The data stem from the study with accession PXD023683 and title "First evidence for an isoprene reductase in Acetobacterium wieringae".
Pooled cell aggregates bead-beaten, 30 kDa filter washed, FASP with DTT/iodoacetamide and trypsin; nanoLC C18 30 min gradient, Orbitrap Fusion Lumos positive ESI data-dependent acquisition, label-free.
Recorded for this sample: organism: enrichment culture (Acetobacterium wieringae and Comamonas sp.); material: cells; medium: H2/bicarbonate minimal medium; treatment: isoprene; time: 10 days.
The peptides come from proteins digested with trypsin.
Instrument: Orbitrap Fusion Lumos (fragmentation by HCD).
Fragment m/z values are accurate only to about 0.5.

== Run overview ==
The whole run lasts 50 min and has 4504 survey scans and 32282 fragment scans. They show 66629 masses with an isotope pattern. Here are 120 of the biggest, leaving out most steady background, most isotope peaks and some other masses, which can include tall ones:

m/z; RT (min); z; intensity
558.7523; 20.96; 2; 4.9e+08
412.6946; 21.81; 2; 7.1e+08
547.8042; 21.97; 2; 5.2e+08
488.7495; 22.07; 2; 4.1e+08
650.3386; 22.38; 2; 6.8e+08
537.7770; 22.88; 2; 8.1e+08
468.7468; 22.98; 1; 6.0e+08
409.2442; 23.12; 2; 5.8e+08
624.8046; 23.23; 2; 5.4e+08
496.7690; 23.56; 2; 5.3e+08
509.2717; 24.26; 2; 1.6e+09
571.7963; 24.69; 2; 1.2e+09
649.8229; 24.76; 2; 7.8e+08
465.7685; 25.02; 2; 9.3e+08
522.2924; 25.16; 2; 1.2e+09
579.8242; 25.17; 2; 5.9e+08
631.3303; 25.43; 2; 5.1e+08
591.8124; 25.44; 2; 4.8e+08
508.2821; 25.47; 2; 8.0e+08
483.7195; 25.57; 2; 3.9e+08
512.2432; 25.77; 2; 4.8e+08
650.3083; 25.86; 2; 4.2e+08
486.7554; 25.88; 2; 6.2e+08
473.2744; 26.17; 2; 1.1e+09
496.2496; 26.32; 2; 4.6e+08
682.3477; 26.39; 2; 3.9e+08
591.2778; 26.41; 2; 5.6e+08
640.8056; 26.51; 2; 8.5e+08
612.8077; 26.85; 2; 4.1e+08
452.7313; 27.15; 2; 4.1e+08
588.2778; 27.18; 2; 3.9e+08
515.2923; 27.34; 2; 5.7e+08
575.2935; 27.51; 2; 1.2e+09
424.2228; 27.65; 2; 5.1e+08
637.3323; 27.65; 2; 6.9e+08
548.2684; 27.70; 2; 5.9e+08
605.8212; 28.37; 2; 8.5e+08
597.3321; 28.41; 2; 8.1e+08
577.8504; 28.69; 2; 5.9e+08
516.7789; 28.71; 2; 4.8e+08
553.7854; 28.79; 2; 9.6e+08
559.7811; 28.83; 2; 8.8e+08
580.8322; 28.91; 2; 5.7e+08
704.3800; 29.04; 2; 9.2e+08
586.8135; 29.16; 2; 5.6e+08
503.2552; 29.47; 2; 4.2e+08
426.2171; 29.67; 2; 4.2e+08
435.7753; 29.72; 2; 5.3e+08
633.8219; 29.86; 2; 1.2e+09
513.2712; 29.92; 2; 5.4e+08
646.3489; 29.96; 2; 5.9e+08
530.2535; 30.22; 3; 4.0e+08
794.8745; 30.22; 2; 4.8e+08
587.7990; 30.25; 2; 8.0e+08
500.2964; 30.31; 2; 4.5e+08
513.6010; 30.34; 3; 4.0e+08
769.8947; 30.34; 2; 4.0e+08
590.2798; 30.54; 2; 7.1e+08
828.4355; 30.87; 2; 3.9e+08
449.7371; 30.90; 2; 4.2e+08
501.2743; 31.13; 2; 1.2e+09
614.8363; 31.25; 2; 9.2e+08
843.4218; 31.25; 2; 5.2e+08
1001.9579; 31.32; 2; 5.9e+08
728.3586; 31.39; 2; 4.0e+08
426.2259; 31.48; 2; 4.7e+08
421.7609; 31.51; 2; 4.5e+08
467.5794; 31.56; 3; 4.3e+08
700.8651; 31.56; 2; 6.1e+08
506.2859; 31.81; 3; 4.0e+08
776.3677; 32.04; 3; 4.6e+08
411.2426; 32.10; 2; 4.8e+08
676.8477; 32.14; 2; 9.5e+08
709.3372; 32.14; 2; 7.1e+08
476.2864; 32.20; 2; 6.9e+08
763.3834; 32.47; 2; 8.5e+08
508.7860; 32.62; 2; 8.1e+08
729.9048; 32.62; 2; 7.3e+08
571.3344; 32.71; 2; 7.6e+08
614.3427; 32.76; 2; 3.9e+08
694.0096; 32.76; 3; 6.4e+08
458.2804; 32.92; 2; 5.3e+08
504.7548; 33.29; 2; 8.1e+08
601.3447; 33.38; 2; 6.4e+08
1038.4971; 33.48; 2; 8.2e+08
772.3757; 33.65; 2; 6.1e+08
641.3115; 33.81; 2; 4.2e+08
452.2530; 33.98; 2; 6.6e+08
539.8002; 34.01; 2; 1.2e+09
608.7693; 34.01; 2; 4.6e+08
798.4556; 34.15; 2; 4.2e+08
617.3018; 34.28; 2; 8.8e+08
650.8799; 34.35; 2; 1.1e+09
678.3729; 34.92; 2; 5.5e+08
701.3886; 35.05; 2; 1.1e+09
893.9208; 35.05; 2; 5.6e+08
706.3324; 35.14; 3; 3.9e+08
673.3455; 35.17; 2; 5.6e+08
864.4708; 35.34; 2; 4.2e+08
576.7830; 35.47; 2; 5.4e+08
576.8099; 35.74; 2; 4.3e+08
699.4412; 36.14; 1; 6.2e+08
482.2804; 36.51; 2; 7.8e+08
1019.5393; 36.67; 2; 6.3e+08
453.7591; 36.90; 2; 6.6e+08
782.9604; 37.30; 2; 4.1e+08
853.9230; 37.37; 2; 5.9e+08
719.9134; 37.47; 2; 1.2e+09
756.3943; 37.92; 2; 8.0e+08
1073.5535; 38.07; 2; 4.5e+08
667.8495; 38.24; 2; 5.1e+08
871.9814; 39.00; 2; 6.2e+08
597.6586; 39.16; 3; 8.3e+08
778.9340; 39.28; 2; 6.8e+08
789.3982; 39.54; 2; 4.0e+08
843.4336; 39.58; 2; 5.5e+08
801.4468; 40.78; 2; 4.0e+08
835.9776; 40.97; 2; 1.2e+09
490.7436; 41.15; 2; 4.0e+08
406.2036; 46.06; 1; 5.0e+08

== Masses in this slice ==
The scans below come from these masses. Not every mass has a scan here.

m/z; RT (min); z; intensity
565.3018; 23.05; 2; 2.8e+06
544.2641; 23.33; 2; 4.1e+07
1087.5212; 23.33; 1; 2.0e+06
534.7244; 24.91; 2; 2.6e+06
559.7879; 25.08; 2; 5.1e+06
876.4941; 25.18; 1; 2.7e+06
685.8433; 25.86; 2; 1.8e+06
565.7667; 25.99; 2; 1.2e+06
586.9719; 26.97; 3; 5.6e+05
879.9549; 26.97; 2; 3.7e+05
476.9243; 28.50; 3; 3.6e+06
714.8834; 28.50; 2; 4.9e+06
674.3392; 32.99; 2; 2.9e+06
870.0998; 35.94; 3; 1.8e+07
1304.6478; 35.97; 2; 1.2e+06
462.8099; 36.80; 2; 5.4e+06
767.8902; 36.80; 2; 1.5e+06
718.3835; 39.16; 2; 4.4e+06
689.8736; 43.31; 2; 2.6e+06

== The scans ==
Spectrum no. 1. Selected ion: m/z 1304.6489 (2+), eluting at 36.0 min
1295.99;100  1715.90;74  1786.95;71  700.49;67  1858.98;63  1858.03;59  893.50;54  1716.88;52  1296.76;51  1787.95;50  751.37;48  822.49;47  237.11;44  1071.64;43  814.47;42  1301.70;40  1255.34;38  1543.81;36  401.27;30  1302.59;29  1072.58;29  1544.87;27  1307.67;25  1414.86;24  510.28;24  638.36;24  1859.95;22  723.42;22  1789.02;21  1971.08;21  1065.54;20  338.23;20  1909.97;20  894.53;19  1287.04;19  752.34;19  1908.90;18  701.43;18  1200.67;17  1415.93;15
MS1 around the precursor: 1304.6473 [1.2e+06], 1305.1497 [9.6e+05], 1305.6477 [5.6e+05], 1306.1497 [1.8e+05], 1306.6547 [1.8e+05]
Interpretation: VHTGDQLAAGDEITEGSINPSDILR (confident)
Peaks accounted for: b2 = 237.11, b3 = 338.23, y3 = 401.27, b5 = 510.28, b6 = 638.36, y6 = 700.49, y6 M+1 = 701.43, a7 = 723.42, b7 = 751.37, b7 M+1 = 752.34, y7 = 814.47, b8 = 822.49, b9 = 893.50, b9 M+1 = 894.53, b11 = 1065.54, y10 = 1071.64, y10 M+1 = 1072.58, y11 = 1200.67, y24 2+ = 1255.34, p-H2O 2+ = 1295.99, y12 = 1301.70, y12 M+1 = 1302.59, b13 = 1307.67, y13 = 1414.86, y13 M+1 = 1415.93, y14 = 1543.81, y14 M+1 = 1544.87, y16 = 1715.90, y16 M+1 = 1716.88, y17 = 1786.95, y17 M+1 = 1787.95, y18 = 1858.03, y18 M+1 = 1858.98, b19 = 1908.90, b19 M+1 = 1909.97, y19 = 1971.08

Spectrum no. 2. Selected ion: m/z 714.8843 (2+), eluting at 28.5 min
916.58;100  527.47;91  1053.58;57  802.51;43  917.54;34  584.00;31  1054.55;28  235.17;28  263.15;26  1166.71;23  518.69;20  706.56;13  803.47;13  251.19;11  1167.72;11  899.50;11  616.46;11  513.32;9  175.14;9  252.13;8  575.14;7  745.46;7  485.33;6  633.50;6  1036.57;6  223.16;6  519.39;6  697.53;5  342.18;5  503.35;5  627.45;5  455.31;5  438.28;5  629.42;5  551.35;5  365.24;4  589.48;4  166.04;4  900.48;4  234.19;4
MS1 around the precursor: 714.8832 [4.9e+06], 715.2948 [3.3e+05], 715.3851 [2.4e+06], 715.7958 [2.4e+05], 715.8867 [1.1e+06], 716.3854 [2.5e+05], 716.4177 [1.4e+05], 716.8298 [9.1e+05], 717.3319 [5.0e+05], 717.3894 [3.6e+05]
Interpretation: YVIHNGEINTLR (confident)
Peaks accounted for: y1 = 175.14, a2 = 235.17, b2 = 263.15, y4 = 503.35, b4 = 513.32, y9 2+ = 527.47, y10 2+ = 584.00, y5 = 616.46, b5 = 627.45, y11 2+ = 633.50, y6 = 745.46, y7 = 802.51, y7 M+1 = 803.47, y8-NH3 = 899.50, y8-NH3 M+1 = 900.48, y8 = 916.58, y8 M+1 = 917.54, y9-NH3 = 1036.57, y9 = 1053.58, y9 M+1 = 1054.55, y10 = 1166.71, y10 M+1 = 1167.72

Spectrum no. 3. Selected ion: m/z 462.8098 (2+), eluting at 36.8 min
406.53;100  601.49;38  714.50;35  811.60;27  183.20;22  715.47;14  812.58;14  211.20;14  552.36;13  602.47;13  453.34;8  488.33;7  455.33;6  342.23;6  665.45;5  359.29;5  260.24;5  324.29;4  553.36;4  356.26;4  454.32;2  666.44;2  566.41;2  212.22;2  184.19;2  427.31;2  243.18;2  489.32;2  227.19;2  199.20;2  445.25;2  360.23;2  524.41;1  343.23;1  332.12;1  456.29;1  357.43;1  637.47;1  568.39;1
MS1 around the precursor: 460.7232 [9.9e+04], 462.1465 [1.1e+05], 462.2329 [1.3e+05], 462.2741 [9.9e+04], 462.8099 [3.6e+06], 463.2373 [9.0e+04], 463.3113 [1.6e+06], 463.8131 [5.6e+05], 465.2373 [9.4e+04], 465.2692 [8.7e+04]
Interpretation: LPIIEVIK (confident)
Peaks accounted for: a2 = 183.20, b2 = 211.20, y2 = 260.24, b3 = 324.29, y3-NH3 = 342.23, y3 = 359.29, y3 M+1 = 360.23, y7 2+ = 406.53, y4 = 488.33, y4 M+1 = 489.32, b5 = 566.41, y5 = 601.49, y5 M+1 = 602.47, b6 = 665.45, b6 M+1 = 666.44, y6 = 714.50, y6 M+1 = 715.47, y7 = 811.60, y7 M+1 = 812.58

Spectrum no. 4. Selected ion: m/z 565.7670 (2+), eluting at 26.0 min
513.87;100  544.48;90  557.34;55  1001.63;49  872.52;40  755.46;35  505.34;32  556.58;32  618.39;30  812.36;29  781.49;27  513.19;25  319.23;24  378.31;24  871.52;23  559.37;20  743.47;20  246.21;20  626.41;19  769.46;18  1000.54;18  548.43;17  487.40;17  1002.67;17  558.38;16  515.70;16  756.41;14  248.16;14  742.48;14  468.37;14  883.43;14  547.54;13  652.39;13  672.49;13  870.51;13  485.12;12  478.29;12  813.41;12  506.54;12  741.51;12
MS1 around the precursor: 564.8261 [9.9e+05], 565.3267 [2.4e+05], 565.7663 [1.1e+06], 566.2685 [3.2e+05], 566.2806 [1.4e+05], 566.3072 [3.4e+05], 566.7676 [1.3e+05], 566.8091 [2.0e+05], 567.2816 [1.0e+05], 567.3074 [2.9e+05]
Interpretation: [Carbamyl]-GGSMHIADATK (fairly confident)
Peaks accounted for: y2 = 248.16, y3 = 319.23, y7 2+ = 378.31, y9 2+ = 487.40, y5 = 505.34, y5 M+1 = 506.54, b5 = 513.19, y10 2+ = 515.70, p-H2O 2+ = 556.58, y6 = 618.39, b6 = 626.41, y7 = 755.46, y7 M+1 = 756.41, b8 = 812.36, b8 M+1 = 813.41, b9 = 883.43

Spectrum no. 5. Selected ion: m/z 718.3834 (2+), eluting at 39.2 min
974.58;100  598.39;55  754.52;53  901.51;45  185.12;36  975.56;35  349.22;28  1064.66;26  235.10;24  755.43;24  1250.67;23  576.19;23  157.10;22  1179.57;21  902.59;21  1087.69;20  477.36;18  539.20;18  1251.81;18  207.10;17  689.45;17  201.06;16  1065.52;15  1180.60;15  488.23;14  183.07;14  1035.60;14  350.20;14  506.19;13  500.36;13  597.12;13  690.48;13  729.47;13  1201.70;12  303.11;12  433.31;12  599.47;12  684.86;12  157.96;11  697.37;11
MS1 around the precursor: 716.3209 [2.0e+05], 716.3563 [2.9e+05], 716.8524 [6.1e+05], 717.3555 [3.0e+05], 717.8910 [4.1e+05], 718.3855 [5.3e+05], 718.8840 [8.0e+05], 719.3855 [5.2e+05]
Interpretation: YANIGDIIVC[Carbamidomethyl]AVK (confident)
Peaks accounted for: a2 = 207.10, b2 = 235.10, b3 = 349.22, y4 = 477.36, y6 = 689.45, b7-H2O = 729.47, y9 = 974.58, y9 M+1 = 975.56, y10 = 1087.69, y11 = 1201.70

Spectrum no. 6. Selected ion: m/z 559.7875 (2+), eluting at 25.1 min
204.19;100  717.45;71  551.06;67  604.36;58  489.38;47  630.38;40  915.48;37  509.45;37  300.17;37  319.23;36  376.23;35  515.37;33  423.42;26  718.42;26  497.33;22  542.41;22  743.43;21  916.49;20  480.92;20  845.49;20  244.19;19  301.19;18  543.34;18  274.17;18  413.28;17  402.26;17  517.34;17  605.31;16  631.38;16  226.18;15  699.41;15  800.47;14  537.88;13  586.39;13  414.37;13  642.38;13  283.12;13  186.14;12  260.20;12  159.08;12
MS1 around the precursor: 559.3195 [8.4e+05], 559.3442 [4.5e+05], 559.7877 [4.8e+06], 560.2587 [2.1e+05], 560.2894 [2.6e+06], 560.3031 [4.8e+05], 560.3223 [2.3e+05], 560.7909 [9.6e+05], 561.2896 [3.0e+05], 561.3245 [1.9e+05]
Interpretation: DSAKLDGDLGK (fairly confident); DSAKLDGLDGK (doubtful)
Two adjacent residues could be the other way round.
Peaks accounted for (best match): y2-H2O = 186.14, y2 = 204.19, b3 = 274.17, b4 = 402.26, y8 2+ = 423.42, y5 = 489.38, b5-H2O = 497.33, b5 = 515.37, p-H2O 2+ = 551.06, y6-H2O = 586.39, y6 = 604.36, y6 M+1 = 605.31, b6 = 630.38, b6 M+1 = 631.38, y7-H2O = 699.41, y7 = 717.45, y7 M+1 = 718.42, y8 = 845.49, b9 = 915.48

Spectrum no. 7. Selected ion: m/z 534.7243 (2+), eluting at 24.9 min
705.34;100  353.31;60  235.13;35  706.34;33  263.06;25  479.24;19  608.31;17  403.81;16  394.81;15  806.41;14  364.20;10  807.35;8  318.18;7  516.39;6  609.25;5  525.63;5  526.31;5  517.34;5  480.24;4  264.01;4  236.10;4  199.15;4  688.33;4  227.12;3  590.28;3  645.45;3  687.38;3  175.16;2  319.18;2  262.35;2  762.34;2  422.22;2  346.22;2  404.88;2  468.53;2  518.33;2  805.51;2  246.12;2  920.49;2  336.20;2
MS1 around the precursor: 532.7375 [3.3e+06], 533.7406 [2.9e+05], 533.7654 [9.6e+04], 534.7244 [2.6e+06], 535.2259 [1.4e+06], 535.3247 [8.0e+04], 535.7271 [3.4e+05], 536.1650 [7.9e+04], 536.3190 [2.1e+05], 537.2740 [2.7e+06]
Interpretation: DFTPEGSC[Carbamidomethyl]R (confident)
Peaks accounted for: y1 = 175.16, a2 = 235.13, b2 = 263.06, y2-NH3 = 318.18, a3 = 336.20, b3-H2O = 346.22, y6 2+ = 353.31, b3 = 364.20, y7-H2O 2+ = 394.81, y7 2+ = 403.81, y3 = 422.22, y4 = 479.24, y4 M+1 = 480.24, y5 = 608.31, y5 M+1 = 609.25, y6-H2O = 687.38, y6-NH3 = 688.33, y6 = 705.34, y6 M+1 = 706.34, y7 = 806.41, y7 M+1 = 807.35

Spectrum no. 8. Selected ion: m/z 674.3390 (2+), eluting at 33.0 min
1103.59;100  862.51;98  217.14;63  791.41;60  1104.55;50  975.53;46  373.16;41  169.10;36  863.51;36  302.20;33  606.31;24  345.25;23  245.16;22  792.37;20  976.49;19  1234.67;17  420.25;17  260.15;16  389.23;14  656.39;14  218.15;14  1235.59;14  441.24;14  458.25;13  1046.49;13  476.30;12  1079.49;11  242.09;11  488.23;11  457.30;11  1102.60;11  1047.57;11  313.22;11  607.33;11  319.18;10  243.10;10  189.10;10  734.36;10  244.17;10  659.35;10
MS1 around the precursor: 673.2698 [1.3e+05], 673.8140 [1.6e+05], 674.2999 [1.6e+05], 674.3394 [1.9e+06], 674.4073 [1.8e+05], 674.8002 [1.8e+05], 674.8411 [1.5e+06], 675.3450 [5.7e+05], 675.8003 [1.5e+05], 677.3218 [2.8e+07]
Interpretation: IMGAIAGQWTDGK (confident)
Peaks accounted for: a2 = 217.14, b2 = 245.16, b3 = 302.20, y3 = 319.18, a4 = 345.25, b4 = 373.16, y4 = 420.25, a5 = 458.25, y9 2+ = 488.23, y5 = 606.31, y5 M+1 = 607.33, y6 = 734.36, y7 = 791.41, y7 M+1 = 792.37, y8 = 862.51, y8 M+1 = 863.51, y9 = 975.53, y9 M+1 = 976.49, y10 = 1046.49, y10 M+1 = 1047.57, y11 = 1103.59, y11 M+1 = 1104.55, y12 = 1234.67, y12 M+1 = 1235.59

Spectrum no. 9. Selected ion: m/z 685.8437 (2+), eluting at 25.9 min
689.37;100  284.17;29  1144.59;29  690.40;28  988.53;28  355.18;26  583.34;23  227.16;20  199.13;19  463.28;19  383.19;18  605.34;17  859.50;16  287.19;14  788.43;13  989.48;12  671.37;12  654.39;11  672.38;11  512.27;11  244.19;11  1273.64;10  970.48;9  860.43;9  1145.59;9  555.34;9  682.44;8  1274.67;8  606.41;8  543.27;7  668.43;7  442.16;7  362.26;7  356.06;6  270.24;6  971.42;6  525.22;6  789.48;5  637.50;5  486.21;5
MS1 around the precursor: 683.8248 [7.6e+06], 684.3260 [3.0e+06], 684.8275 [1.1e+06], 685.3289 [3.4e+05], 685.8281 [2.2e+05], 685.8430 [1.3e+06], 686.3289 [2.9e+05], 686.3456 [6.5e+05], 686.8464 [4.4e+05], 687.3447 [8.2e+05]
Interpretation: PEGVEAVPETNTK (confident)
Peaks accounted for: a2 = 199.13, b2 = 227.16, b3 = 284.17, a4 = 355.18, y3 = 362.26, b4 = 383.19, y4 = 463.28, b5 = 512.27, a6 = 555.34, b6 = 583.34, y12 2+ = 637.50, a7 = 654.39, y6-H2O = 671.37, b7 = 682.44, y6 = 689.37, y6 M+1 = 690.40, y7 = 788.43, y7 M+1 = 789.48, y8 = 859.50, y8 M+1 = 860.43, y9-H2O = 970.48, y9 = 988.53, y9 M+1 = 989.48, y11 = 1144.59, y11 M+1 = 1145.59, y12 = 1273.64, y12 M+1 = 1274.67

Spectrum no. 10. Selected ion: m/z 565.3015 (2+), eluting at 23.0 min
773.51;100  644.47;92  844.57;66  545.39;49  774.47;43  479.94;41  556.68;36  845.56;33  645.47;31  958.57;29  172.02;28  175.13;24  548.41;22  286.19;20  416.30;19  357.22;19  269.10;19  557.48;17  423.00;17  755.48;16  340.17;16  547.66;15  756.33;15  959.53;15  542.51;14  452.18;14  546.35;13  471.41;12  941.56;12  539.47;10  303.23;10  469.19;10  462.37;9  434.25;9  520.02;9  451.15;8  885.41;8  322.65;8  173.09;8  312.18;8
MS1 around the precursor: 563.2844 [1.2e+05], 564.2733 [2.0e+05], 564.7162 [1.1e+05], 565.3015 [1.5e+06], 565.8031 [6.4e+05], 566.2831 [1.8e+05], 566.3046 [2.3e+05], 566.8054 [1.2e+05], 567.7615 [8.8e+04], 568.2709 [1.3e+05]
Interpretation: GNNAEVEIKR (confident)
Peaks accounted for: b2 = 172.02, y1 = 175.13, b3-NH3 = 269.10, b3 = 286.19, y2 = 303.23, y5 2+ = 322.65, b4-NH3 = 340.17, b4 = 357.22, y3 = 416.30, y7 2+ = 423.00, b5-NH3 = 469.19, y8 2+ = 479.94, y4 = 545.39, y4 M+1 = 546.35, p-H2O 2+ = 556.68, y5 = 644.47, y5 M+1 = 645.47, y6-H2O = 755.48, y6 = 773.51, y6 M+1 = 774.47, y7 = 844.57, y7 M+1 = 845.56, y8-NH3 = 941.56, y8 = 958.57, y8 M+1 = 959.53

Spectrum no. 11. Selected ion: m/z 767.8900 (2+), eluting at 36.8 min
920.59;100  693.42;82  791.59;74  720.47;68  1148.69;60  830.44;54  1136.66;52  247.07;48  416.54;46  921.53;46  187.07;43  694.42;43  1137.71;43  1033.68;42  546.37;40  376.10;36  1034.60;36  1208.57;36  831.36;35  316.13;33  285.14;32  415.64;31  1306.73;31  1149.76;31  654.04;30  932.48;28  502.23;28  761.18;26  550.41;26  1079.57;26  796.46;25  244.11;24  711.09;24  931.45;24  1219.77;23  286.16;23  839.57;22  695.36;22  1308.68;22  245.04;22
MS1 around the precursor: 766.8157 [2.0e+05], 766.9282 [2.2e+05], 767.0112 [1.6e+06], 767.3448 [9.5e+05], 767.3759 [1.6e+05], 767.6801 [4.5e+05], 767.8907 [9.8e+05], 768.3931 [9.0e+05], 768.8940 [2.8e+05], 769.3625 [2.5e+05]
Interpretation: GEEADIEAGIVYLR (confident)
Peaks accounted for: b2 = 187.07, b3 = 316.13, b5 = 502.23, y4 = 550.41, y6 = 720.47, y7 = 791.59, y8 = 920.59, y8 M+1 = 921.53, y9 = 1033.68, y10 = 1148.69, y10 M+1 = 1149.76, y11 = 1219.77

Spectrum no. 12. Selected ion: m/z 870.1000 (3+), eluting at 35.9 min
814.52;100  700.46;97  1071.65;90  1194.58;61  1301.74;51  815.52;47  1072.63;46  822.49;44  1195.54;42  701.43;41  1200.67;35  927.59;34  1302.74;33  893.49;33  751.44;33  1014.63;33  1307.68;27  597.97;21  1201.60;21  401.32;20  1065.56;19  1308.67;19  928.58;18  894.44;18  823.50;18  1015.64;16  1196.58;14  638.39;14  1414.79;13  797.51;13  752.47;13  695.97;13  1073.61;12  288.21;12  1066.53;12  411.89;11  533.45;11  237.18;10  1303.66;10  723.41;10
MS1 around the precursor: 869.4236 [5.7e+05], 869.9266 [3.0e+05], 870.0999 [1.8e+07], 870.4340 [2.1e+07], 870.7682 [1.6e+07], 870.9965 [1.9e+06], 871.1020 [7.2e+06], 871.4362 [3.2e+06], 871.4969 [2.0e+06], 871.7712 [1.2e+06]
Same neutral mass as scan 1, at another charge and at about the same time. Recurring here: scan 1's b13, y3, y6, y7, y10, y11, y12 and y13.
Interpretation: VHTGDQLAAGDEITEGSINPSDILR (confident)
Peaks accounted for: b2 = 237.18, y2 = 288.21, y3 = 401.32, b8 2+ = 411.89, b11 2+ = 533.45, b12 2+ = 597.97, b6 = 638.39, b14-H2O 2+ = 695.97, y6 = 700.46, y6 M+1 = 701.43, a7 = 723.41, b7 = 751.44, b7 M+1 = 752.47, y7-NH3 = 797.51, y7 = 814.52, y7 M+1 = 815.52, b8 = 822.49, b8 M+1 = 823.50, b9 = 893.49, b9 M+1 = 894.44, y8 = 927.59, y8 M+1 = 928.58, y9 = 1014.63, y9 M+1 = 1015.64, b11 = 1065.56, b11 M+1 = 1066.53, y10 = 1071.65, y10 M+1 = 1072.63, b12 = 1194.58, b12 M+1 = 1195.54, y11 = 1200.67, y11 M+1 = 1201.60, y12 = 1301.74, y12 M+1 = 1302.74, b13 = 1307.68, b13 M+1 = 1308.67, y13 = 1414.79

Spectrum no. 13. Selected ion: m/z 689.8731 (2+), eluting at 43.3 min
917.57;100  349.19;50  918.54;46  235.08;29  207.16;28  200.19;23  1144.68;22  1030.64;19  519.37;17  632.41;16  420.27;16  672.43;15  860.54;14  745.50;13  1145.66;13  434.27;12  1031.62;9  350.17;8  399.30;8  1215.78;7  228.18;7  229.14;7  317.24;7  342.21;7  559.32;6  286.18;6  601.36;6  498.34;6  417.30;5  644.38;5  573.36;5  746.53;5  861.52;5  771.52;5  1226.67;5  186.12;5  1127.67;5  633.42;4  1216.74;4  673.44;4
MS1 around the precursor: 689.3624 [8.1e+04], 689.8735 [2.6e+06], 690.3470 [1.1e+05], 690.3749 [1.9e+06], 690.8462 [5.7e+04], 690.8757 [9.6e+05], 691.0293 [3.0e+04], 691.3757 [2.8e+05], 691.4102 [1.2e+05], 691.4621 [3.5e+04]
Relative to scan 5, the neutral mass is about 57.02 Da lighter. Shared peaks include scan 5's b2 and b3. Moved by the same mass: that scan's y4 to 420.27, y6 to 632.41, y9 to 917.57, y10 to 1030.64, y11 to 1144.68.
Interpretation: YANIGDIIVCAVK (confident)
Peaks accounted for: a2 = 207.16, y2-H2O = 228.18, b2 = 235.08, y3 = 317.24, b3 = 349.19, b3 M+1 = 350.17, y4 = 420.27, a4 = 434.27, y5 or b5 = 519.37, y6 = 632.41, y6 M+1 = 633.42, y7 = 745.50, y7 M+1 = 746.53, y8 or b8 = 860.54, y9 = 917.57, y9 M+1 = 918.54, y10 = 1030.64, y10 M+1 = 1031.62, y11-NH3 = 1127.67, y11 = 1144.68, y11 M+1 = 1145.66

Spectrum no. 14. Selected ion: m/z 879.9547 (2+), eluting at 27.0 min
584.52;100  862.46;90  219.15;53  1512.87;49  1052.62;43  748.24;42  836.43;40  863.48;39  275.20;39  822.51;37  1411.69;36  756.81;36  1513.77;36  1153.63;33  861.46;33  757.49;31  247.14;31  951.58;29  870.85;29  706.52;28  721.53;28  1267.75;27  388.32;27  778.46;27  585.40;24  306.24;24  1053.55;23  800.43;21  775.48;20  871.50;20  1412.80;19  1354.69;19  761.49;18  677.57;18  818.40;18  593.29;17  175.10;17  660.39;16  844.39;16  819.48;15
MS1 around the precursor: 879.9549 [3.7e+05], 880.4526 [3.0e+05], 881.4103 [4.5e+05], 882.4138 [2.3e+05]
Interpretation: FVTGSNTTETHPVIGAK (confident)
Peaks accounted for: a2 = 219.15, b2 = 247.14, y3 = 275.20, y4 = 388.32, y6 = 584.52, y6 M+1 = 585.40, y14 2+ = 706.52, y7 = 721.53, y15 2+ = 756.81, y8 = 822.51, p-H2O 2+ = 870.85, y9 = 951.58, y10 = 1052.62, y10 M+1 = 1053.55, y11 = 1153.63, y12 = 1267.75, y13 or b13-NH3 = 1354.69, y14 = 1411.69, y14 M+1 = 1412.80, y15 = 1512.87, y15 M+1 = 1513.77

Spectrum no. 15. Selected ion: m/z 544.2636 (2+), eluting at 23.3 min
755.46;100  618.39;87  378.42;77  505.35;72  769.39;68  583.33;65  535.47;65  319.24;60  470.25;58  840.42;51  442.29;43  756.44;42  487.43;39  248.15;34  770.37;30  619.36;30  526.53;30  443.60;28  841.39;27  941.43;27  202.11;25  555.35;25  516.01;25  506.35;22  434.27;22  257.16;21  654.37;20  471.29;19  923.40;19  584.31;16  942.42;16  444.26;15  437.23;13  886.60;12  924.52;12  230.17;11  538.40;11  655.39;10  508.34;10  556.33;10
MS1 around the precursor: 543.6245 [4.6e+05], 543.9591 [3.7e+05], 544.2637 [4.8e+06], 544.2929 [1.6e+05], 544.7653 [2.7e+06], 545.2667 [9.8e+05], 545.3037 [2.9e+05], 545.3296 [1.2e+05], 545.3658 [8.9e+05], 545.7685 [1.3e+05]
Compared with scan 4, the neutral mass is about 43.01 Da lighter. Recurring here: that scan's y2, y3, y5, y6, y7, y7 2+, y9 2+ and y10 2+. Moved by the same mass: scan 4's b5 to 470.25, b6 to 583.33, b8 to 769.39, b9 to 840.42.
Interpretation: GGSMHIADATK (confident)
Peaks accounted for: b3 = 202.11, y2-H2O = 230.17, y2 = 248.15, y3 = 319.24, y7 2+ = 378.42, y4 = 434.27, b5 = 470.25, b5 M+1 = 471.29, y9 2+ = 487.43, y5 = 505.35, y5 M+1 = 506.35, y10 2+ = 516.01, p-H2O 2+ = 535.47, a6 = 555.35, b6 = 583.33, b6 M+1 = 584.31, y6 = 618.39, y6 M+1 = 619.36, b7 = 654.37, b7 M+1 = 655.39, y7 = 755.46, y7 M+1 = 756.44, b8 = 769.39, b8 M+1 = 770.37, b9 = 840.42, b9 M+1 = 841.39, y8 = 886.60, b10-H2O = 923.40, b10-H2O M+1 = 924.52, b10 = 941.43, b10 M+1 = 942.42

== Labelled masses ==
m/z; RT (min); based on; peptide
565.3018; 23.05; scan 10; GNNAEVEIKR
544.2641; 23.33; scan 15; GGSMHIADATK
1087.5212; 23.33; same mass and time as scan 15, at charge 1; GGSMHIADATK
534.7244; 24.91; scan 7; DFTPEGSC[Carbamidomethyl]R
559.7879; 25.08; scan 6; DSAKLDGDLGK
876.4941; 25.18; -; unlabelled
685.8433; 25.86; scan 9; PEGVEAVPETNTK
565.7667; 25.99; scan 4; [Carbamyl]-GGSMHIADATK
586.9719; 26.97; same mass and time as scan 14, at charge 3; FVTGSNTTETHPVIGAK
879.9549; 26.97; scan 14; FVTGSNTTETHPVIGAK
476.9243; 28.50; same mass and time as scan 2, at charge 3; YVIHNGEINTLR
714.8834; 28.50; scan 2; YVIHNGEINTLR
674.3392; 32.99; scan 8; IMGAIAGQWTDGK
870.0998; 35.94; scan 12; VHTGDQLAAGDEITEGSINPSDILR
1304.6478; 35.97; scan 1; VHTGDQLAAGDEITEGSINPSDILR
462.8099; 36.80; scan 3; LPIIEVIK
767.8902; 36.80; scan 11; GEEADIEAGIVYLR
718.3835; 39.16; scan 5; YANIGDIIVC[Carbamidomethyl]AVK
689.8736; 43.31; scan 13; YANIGDIIVCAVK